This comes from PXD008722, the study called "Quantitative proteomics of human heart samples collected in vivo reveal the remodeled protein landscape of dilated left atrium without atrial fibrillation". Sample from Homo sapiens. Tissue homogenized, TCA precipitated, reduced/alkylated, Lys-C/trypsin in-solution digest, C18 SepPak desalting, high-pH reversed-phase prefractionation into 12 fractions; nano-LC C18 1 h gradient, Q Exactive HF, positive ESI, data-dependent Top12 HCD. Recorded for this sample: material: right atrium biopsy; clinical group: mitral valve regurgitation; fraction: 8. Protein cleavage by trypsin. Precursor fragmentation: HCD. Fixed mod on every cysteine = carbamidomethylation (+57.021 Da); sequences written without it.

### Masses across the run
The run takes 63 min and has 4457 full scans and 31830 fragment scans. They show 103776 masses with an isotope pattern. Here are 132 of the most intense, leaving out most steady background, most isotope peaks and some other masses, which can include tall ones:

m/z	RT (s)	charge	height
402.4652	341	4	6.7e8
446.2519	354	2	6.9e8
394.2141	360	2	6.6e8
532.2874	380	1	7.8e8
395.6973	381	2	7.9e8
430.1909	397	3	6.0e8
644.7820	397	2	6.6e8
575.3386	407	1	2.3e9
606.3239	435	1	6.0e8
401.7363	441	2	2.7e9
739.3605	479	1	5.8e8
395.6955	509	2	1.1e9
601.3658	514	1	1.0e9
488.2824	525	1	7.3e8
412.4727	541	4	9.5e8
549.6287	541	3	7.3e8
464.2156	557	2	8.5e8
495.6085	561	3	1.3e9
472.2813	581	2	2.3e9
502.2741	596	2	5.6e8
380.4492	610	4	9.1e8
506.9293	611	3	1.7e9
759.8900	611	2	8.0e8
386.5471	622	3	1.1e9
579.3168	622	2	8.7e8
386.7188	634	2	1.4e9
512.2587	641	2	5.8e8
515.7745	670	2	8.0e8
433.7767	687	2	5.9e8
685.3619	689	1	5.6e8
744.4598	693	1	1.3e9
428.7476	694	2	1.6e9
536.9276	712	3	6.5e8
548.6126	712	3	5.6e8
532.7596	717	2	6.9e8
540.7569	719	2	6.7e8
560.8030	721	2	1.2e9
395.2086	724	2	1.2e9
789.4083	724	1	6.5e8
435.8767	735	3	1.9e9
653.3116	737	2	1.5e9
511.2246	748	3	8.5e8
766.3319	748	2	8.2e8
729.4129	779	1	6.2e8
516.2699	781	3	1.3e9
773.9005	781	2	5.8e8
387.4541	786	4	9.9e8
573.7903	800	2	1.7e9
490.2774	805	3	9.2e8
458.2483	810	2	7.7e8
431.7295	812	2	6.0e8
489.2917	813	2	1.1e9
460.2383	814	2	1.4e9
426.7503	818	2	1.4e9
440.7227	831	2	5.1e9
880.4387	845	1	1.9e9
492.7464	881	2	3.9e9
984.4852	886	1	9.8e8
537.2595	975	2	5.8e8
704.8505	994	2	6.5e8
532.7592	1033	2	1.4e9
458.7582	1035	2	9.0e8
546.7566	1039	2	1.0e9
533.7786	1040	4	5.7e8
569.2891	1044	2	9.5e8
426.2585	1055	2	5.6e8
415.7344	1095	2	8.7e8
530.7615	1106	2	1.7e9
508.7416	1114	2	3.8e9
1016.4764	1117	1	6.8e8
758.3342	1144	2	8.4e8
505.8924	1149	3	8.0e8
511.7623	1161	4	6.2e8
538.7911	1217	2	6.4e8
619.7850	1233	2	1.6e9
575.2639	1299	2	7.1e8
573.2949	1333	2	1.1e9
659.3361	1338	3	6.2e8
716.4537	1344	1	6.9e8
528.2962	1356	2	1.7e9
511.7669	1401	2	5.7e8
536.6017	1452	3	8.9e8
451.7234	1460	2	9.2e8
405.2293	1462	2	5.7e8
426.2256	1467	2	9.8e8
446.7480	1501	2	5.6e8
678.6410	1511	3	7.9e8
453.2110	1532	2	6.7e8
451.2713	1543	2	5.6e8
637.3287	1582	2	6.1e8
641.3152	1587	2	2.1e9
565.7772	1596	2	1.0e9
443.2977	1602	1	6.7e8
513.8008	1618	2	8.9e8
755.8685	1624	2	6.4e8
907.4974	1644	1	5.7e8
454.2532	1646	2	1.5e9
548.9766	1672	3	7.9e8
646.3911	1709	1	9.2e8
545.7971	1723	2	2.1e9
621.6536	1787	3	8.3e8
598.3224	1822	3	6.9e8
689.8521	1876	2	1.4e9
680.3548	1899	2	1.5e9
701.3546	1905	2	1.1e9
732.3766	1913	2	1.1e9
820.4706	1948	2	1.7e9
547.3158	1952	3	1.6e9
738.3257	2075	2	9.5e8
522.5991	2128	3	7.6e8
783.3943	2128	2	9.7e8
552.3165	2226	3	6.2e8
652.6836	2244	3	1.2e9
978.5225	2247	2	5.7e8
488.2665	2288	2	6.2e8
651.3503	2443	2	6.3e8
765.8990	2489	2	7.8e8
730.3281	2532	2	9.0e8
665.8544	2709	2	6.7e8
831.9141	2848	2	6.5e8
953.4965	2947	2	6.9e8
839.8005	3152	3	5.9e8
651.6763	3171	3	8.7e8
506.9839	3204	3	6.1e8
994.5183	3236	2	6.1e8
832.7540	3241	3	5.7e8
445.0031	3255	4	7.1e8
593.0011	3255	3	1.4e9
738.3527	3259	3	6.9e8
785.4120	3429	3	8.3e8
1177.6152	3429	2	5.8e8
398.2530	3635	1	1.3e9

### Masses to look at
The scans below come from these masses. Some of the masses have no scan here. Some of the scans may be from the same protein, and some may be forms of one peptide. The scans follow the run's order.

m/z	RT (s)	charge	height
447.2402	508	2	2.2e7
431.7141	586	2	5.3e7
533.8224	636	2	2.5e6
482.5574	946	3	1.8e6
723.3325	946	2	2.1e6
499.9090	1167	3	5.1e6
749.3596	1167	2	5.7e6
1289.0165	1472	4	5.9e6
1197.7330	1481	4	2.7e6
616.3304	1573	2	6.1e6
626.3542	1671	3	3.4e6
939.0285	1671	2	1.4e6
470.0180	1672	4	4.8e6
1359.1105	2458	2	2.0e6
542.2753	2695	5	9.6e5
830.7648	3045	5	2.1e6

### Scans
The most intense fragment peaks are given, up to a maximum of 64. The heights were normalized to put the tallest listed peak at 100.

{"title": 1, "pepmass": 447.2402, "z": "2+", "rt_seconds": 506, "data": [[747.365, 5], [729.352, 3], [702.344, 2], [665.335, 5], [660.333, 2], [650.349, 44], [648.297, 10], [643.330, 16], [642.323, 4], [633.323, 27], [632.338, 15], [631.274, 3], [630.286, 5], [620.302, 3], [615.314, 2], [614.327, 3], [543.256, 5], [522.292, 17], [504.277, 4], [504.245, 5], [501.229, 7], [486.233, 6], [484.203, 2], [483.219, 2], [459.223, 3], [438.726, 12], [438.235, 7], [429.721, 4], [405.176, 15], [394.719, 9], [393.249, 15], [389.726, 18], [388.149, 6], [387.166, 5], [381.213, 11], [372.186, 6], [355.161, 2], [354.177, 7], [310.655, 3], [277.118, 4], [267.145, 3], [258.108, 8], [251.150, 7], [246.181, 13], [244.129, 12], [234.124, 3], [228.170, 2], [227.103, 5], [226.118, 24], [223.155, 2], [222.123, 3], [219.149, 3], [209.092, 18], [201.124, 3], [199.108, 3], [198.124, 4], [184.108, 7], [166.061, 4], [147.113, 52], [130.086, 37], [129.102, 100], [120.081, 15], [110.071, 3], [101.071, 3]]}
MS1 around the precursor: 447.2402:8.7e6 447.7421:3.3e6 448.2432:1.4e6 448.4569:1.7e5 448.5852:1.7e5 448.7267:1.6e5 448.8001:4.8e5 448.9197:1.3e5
Ranking: {"KENEFVK": 0.75, "KNEEFVK": 0.15, "EKNEFVK": 0.10}
Two adjacent residues could be the other way round.
From: Coiled-coil domain-containing protein 170 (CCDC170, Q8IYT3), if the peptide is right
Assignments (top candidate): 147.113 y1; 246.181 y2; 393.249 y3; 522.292 y4; 372.186 b3; 501.229 b4; 648.297 b5; 747.365 b6; 129.102 y1-H2O; 130.086 y1-NH3; 228.170 y2-H2O; 504.277 y4-H2O; 354.177 b3-H2O; 355.161 b3-NH3; 483.219 b4-H2O; 484.203 b4-NH3; 630.286 b5-H2O; 631.274 b5-NH3; 729.352 b6-H2O; 620.302 a5; 438.235 parent-H2O^2; 438.726 parent-NH3^2; 120.081 imm F

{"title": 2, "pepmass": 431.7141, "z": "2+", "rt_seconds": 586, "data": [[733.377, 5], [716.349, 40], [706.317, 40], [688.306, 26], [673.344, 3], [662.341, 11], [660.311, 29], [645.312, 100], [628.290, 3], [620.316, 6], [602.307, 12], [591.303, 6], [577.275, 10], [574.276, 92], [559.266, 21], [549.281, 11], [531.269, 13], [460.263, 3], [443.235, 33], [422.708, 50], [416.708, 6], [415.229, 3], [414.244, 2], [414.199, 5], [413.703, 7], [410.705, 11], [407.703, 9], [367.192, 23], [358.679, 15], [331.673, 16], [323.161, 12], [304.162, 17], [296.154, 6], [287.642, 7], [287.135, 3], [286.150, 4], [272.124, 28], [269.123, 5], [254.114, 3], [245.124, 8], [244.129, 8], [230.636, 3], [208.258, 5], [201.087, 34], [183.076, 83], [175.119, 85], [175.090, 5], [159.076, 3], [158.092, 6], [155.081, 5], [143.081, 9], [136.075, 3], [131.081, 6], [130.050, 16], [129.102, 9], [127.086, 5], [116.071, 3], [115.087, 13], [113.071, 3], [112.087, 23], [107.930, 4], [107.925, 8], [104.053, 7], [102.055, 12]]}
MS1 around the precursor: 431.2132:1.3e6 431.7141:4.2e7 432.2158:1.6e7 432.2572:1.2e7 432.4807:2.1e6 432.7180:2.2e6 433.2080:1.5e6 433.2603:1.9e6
Ranking: {"[Acetyl]-SAAMRER": 0.99}
From: Receptor expression-enhancing protein 5 (REEP5, Q00765)
Assignments: 175.119 y1; 304.162 y2; 460.263 y3; 591.303 y4; 296.154 y4^2; 662.341 y5; 331.673 y5^2; 733.377 y6; 367.192 y6^2; 130.050 b1; 201.087 b2; 272.124 b3; 559.266 b5; 688.306 b6; 158.092 y1-NH3; 286.150 y2-H2O; 287.135 y2-NH3; 443.235 y3-NH3; 574.276 y4-NH3; 287.642 y4-NH3^2; 645.312 y5-NH3; 323.161 y5-NH3^2; 716.349 y6-NH3; 358.679 y6-NH3^2; 183.076 b2-H2O; 254.114 b3-H2O; 102.055 a1; 244.129 a3; 531.269 a5; 660.311 a6; 422.708 parent-H2O^2; 115.087 int AA-CO; 143.081 int AA; 104.053 imm M; 112.087 imm R-NH3

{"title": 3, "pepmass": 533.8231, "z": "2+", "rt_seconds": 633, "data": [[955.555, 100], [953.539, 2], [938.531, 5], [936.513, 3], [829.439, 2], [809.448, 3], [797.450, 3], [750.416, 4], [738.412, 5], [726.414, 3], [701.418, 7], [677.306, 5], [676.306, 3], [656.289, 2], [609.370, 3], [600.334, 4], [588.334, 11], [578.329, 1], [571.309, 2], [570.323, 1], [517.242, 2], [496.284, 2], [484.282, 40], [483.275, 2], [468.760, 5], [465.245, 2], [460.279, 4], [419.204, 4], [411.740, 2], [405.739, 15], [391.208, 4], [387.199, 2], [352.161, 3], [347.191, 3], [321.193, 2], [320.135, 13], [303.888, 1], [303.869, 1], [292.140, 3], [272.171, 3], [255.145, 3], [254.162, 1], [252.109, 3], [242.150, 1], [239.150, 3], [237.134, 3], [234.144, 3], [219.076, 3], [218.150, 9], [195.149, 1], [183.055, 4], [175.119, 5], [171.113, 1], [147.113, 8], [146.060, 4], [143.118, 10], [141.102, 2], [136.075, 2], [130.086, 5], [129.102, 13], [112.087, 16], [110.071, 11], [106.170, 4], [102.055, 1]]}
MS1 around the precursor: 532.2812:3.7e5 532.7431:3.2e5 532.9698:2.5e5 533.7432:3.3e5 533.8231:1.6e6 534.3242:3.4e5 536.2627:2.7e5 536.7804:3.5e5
Ranking: not identified

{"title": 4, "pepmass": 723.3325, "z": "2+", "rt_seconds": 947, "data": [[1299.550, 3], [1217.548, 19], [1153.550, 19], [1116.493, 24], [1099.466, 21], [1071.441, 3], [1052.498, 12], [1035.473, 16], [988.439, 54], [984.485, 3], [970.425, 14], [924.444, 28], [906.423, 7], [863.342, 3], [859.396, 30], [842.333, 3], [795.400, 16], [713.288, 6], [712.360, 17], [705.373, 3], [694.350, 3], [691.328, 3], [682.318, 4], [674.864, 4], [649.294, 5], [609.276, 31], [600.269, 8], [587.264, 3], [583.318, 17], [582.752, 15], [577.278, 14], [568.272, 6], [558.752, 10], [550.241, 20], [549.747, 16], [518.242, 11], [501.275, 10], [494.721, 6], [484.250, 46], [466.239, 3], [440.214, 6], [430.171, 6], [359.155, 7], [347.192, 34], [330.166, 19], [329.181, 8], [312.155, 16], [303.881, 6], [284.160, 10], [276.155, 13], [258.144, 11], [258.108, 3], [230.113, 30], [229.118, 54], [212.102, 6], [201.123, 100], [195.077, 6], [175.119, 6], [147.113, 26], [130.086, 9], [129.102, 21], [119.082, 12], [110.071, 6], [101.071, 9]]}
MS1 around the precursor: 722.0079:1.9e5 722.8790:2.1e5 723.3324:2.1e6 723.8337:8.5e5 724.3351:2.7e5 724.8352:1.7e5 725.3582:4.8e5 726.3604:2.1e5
Ranking: {"DLTQEM[Oxidation]EVHAEK": 0.99}
From: Utrophin (UTRN, P46939)
Assignments: 147.113 y1; 276.155 y2; 347.192 y3; 484.250 y4; 583.318 y5; 712.360 y6; 859.396 y7; 988.439 y8; 494.721 y8^2; 1116.493 y9; 558.752 y9^2; 1217.548 y10; 609.276 y10^2; 229.118 b2; 330.166 b3; 587.264 b5; 863.342 b7; 1099.466 b9; 550.241 b9^2; 1299.550 b11; 129.102 y1-H2O; 130.086 y1-NH3; 258.144 y2-H2O; 329.181 y3-H2O; 466.239 y4-H2O; 694.350 y6-H2O; 795.400 y7-CH4SO; 924.444 y8-CH4SO; 970.425 y8-H2O; 1052.498 y9-CH4SO; 549.747 y9-H2O^2; 1153.550 y10-CH4SO; 577.278 y10-CH4SO^2; 600.269 y10-H2O^2; 312.155 b3-H2O; 440.214 b4-H2O; 1035.473 b9-CH4SO; 201.123 a2; 691.328 parent-CH4SO^2; 212.102 int TQ-H2O; 230.113 int TQ; 258.108 int QE; 359.155 int TQE; 101.071 imm Q; 110.071 imm H

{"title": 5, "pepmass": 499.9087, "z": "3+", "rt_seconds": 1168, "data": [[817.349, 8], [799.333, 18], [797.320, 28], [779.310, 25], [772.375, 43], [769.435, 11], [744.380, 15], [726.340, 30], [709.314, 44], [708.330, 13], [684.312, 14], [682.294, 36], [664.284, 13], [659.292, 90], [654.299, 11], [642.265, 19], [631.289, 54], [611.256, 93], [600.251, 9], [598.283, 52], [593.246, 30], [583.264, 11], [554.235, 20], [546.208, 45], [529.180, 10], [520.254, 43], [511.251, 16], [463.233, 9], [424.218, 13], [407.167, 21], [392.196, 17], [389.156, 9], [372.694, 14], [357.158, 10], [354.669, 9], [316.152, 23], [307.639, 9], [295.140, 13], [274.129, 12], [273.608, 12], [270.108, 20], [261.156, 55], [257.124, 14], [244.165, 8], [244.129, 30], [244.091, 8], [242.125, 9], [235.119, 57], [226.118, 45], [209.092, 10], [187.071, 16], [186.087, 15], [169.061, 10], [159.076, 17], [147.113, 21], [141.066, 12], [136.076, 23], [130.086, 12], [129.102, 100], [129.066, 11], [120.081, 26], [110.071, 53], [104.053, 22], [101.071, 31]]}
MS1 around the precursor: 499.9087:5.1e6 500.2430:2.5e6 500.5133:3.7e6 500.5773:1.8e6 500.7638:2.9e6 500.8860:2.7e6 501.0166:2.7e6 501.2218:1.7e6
Ranking: {"NCRDLLQSSYNK": 0.99}
From: Small ribosomal subunit protein mS29 (DAP3, P51398)
Assignments: 147.113 y1; 261.156 y2; 424.218 y3; 511.251 y4; 598.283 y5; 726.340 y6; 546.208 b4; 273.608 b4^2; 659.292 b5; 772.375 b6; 129.102 y1-H2O; 130.086 y1-NH3; 244.129 y2-NH3; 708.330 y6-H2O; 709.314 y6-NH3; 354.669 y6-H2O^2; 529.180 b4-NH3; 642.265 b5-NH3; 744.380 a6; 101.071 imm Q; 136.076 imm Y

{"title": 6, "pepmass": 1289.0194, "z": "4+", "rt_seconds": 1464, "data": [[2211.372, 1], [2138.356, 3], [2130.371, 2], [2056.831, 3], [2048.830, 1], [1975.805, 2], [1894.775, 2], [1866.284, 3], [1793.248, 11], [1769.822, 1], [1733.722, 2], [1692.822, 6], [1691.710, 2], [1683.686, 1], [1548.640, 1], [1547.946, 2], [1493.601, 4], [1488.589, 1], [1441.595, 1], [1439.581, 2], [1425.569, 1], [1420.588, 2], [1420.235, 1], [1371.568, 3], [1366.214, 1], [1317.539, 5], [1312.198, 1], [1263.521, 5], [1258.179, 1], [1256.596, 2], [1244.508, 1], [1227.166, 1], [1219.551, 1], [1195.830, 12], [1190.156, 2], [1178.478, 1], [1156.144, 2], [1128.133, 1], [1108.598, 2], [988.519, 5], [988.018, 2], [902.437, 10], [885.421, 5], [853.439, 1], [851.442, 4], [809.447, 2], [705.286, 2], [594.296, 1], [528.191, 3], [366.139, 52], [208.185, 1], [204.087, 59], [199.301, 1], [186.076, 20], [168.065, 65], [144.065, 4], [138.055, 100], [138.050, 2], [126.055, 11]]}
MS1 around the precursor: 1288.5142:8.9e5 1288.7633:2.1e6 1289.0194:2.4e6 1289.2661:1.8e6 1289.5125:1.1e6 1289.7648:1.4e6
Ranking: unknown

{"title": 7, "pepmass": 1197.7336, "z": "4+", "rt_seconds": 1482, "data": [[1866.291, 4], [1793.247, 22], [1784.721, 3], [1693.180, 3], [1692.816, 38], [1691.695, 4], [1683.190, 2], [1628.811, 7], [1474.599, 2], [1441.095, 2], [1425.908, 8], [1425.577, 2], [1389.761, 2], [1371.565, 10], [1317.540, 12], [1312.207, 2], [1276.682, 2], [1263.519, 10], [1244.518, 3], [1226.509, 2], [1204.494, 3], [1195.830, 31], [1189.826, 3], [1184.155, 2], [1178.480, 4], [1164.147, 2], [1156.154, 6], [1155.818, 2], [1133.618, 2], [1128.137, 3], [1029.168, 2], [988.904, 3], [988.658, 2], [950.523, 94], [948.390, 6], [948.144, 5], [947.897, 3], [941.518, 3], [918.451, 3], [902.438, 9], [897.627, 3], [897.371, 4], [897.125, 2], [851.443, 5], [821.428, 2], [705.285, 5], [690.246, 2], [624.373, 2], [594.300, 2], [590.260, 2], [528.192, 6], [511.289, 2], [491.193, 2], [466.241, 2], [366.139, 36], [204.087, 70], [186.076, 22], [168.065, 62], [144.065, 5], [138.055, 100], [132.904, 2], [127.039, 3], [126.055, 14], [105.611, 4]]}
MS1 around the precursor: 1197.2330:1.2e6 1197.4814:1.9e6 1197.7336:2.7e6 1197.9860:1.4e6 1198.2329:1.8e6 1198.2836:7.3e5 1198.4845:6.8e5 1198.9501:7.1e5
Ranking: {"SCKDVDECALGTHN[Glycan:HexNAc3Hex4Fuc1]CSEAETCHNIQGSFR with an M+2 precursor": 0.90}
From: Fibulin-2 (FBLN2, P98095)
Assignments: 466.241 y4; 594.300 y5; 821.428 y7; 491.193 b4; 590.260 b5; 705.285 b6; 1178.480 b10; 138.055 HexNAc fragment oxonium; 144.065 HexNAc fragment oxonium; 168.065 HexNAc-2H2O oxonium; 186.076 HexNAc-H2O oxonium; 204.087 HexNAc oxonium; 366.139 HexHexNAc oxonium; 528.192 Hex2HexNAc oxonium; 897.125 Y1^4; 947.897 Y2^4; 1128.137 Y0^3; 1195.830 Y1^3; 1244.518 Y1+Fuc^3; 1263.519 Y2^3; 1312.207 Y2+Fuc^3; 1317.540 Y3^3; 1371.565 Y4^3; 1425.577 Y5^3; 1691.695 Y0^2; 1793.247 Y1^2; 897.371 Y1^4+i; 897.627 Y1^4+2i; 948.144 Y2^4+i; 948.390 Y2^4+2i; 1425.908 Y5^3+i

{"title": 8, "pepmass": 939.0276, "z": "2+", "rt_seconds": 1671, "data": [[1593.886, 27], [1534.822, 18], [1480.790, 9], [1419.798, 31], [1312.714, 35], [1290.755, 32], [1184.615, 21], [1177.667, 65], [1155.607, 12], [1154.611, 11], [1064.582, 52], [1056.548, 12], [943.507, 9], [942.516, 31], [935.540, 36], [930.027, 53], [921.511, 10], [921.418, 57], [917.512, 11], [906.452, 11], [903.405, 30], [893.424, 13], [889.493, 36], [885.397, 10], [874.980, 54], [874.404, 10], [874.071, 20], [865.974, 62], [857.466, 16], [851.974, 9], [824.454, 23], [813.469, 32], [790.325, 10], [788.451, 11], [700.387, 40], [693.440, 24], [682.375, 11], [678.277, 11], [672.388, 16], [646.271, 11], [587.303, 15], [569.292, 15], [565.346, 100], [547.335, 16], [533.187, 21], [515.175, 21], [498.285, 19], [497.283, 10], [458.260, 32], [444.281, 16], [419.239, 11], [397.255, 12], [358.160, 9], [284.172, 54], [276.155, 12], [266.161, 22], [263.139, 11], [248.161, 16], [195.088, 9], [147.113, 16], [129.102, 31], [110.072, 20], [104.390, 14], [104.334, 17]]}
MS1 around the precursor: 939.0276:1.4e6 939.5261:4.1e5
Ranking: {"KTLDEILENQKPALHK": 0.99}
From: Utrophin (UTRN, P46939)
Assignments: 147.113 y1; 284.172 y2; 397.255 y3; 565.346 y5; 693.440 y6; 935.540 y8; 1064.582 y9; 1177.667 y10; 1290.755 y11; 1419.798 y12; 1534.822 y13; 824.454 y14^2; 874.980 y15^2; 458.260 b4; 587.303 b5; 700.387 b6; 813.469 b7; 942.516 b8; 1056.548 b9; 1184.615 b10; 1312.714 b11; 1480.790 b13; 1593.886 b14; 865.974 b15^2; 129.102 y1-H2O; 266.161 y2-H2O; 569.292 b5-H2O; 682.375 b6-H2O; 857.466 b15-NH3^2; 672.388 a6; 930.027 parent-H2O^2; 358.160 int LDE; 419.239 int PALH; 110.072 imm H

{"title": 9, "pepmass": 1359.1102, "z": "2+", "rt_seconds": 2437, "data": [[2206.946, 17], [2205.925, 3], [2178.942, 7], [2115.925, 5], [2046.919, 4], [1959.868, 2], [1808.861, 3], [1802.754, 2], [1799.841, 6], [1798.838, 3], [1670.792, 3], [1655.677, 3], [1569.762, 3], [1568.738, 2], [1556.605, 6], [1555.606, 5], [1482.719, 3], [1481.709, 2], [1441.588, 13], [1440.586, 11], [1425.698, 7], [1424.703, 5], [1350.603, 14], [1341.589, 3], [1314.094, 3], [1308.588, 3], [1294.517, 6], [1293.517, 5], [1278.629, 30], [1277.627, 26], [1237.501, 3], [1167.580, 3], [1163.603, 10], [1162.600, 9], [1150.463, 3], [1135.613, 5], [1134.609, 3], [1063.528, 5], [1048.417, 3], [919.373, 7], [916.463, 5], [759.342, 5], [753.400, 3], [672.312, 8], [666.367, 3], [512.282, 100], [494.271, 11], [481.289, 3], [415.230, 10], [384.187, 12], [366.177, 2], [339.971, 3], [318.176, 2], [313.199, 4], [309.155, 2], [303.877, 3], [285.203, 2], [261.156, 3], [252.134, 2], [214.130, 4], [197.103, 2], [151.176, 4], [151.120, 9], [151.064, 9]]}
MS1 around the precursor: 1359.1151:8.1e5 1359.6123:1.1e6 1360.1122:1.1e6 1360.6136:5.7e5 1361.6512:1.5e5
Ranking: {"GRVPAGQSYFVDFGSTECSCPPGGGK": 0.99}
From: Fibulin-2 (FBLN2, P98095)
Assignments: 261.156 y3; 318.176 y4; 415.230 y5; 512.282 y6; 672.312 y7; 759.342 y8; 919.373 y9; 1048.417 y10; 1293.517 y13; 1440.586 y14; 1555.606 y15; 214.130 b2; 313.199 b3; 481.289 b5; 666.367 b7; 753.400 b8; 916.463 b9; 1063.528 b10; 1162.600 b11; 1277.627 b12; 1424.703 b13; 1481.709 b14; 1568.738 b15; 1798.838 b17; 2205.925 b20; 197.103 b2-NH3; 285.203 a3; 1134.609 a11; 1350.603 parent-NH3^2; 252.134 int PPG; 309.155 int PPGG; 366.177 int PPGGG; 1163.603 b11+i; 1278.629 b12+i; 1294.517 y13+i; 1425.698 b13+i; 1441.588 y14+i; 1482.719 b14+i; 1556.605 y15+i; 1799.841 b17+i

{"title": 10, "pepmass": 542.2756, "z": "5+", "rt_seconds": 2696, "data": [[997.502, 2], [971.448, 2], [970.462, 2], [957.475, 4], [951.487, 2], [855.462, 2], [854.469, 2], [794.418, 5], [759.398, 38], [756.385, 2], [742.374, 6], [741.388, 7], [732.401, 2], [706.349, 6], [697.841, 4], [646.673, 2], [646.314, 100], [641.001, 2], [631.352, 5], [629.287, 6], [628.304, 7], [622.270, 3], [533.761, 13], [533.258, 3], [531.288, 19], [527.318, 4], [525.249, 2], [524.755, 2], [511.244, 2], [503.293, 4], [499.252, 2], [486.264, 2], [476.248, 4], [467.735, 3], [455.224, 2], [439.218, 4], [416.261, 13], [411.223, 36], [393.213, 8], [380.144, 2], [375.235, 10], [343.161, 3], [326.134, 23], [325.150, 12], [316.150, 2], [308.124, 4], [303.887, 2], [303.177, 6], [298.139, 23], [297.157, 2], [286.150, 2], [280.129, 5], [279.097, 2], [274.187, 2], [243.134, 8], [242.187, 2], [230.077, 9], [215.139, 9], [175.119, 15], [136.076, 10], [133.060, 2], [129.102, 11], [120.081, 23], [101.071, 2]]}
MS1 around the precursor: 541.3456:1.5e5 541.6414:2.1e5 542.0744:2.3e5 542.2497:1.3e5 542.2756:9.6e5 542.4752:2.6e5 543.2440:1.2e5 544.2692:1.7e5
Ranking: {"IEYDTFGELKVPNDKYYGAQTVR with an M+1 precursor": 0.99}
From: Fumarate hydratase, mitochondrial (FH, P07954)
Assignments: 175.119 y1; 274.187 y2; 375.235 y3; 503.293 y4; 631.352 y6; 794.418 y7; 957.475 y8; 706.349 y12^2; 646.673 y17^3; 243.134 b2; 622.270 b5; 486.264 y4-NH3; 697.841 y12-NH3^2; 215.139 a2; 380.144 int YDT; 455.224 int PNDK; 101.071 imm Q; 120.081 imm F; 136.076 imm Y

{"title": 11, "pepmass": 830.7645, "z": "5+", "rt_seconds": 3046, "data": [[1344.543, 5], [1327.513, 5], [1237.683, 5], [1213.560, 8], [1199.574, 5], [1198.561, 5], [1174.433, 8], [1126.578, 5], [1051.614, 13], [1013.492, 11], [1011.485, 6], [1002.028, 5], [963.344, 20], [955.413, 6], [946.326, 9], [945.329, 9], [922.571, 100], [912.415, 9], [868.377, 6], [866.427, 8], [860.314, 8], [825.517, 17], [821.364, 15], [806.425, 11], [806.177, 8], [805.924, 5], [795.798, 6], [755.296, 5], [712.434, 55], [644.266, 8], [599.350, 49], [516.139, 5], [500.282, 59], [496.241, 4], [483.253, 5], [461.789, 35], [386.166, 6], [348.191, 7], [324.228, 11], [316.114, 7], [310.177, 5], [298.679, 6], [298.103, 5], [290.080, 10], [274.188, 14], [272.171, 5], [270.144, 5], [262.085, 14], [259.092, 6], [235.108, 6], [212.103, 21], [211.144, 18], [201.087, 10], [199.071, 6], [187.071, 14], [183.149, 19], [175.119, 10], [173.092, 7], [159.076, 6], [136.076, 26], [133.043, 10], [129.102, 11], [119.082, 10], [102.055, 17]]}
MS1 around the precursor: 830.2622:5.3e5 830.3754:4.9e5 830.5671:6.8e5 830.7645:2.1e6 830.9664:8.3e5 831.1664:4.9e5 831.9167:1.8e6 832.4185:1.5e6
Ranking: {"AEGQSCESNPNLGYPCNHVM[Oxidation]LSCCEGEEPLIVPEVR with an M+2 precursor": 0.70, "AEGQSCESNPNLGYPCN[Deamidated]HVM[Oxidation]LSCCEGEEPLIVPEVR with an M+1 precursor": 0.10}
Deamidation and a 13C precursor both add about 1 Da.
From: Fibulin-2 (FBLN2, P98095)
Assignments (top candidate): 175.119 y1; 274.188 y2; 500.282 y4; 599.350 y5; 712.434 y6; 825.517 y7; 922.571 y8; 461.789 y8^2; 1051.614 y9; 1237.683 y11; 201.087 b2; 386.166 b4; 963.344 b9; 1174.433 b11; 1344.543 b13; 483.253 y4-NH3; 945.329 b9-H2O; 946.326 b9-NH3; 1327.513 b13-NH3; 173.092 a2; 159.076 int EG-CO; 183.149 int PL-CO; 187.071 int EG; 211.144 int PL; 212.103 int NP; 259.092 int EE; 262.085 int CE-CO; 290.080 int CE; 298.103 int EGE-H2O; 316.114 int EGE; 324.228 int PLI; 755.296 int PCNHVM[Oxidation]; 102.055 imm E; 133.043 imm C(cam); 136.076 imm Y

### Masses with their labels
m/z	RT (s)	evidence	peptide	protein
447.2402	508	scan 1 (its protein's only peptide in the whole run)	KENEFVK (uncertain)	CCDC170, if the peptide is right (rests on one peptide)
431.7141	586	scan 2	[Acetyl]-SAAMRER	REEP5
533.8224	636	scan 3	unknown	-
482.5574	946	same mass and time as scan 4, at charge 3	DLTQEM[Oxidation]EVHAEK	UTRN
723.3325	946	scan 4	DLTQEM[Oxidation]EVHAEK	UTRN
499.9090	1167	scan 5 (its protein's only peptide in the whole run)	NCRDLLQSSYNK	DAP3 (rests on one peptide)
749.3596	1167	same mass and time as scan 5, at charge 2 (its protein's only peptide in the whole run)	NCRDLLQSSYNK	DAP3 (rests on one peptide)
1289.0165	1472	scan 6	unknown	-
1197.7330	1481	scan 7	SCKDVDECALGTHN[Glycan:HexNAc3Hex4Fuc1]CSEAETCHNIQGSFR with an M+2 precursor	FBLN2
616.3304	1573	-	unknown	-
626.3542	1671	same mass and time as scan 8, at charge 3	KTLDEILENQKPALHK	UTRN
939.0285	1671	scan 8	KTLDEILENQKPALHK	UTRN
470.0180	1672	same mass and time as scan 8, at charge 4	KTLDEILENQKPALHK	UTRN
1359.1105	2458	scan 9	GRVPAGQSYFVDFGSTECSCPPGGGK	FBLN2
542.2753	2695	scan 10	IEYDTFGELKVPNDKYYGAQTVR with an M+1 precursor	FH
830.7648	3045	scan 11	AEGQSCESNPNLGYPCNHVM[Oxidation]LSCCEGEEPLIVPEVR with an M+2 precursor (uncertain)	FBLN2

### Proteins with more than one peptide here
- Scans 4 and 8: 2 peptides of Utrophin (UTRN, P46939). These scans cover residues 951-966 and 2124-2135 of its 3433 residues.
- Scans 7, 9 and 11: 3 peptides of Fibulin-2 (FBLN2, P98095). These scans cover residues 81-106, 530-565 and 1022-1050 of its 1184 residues.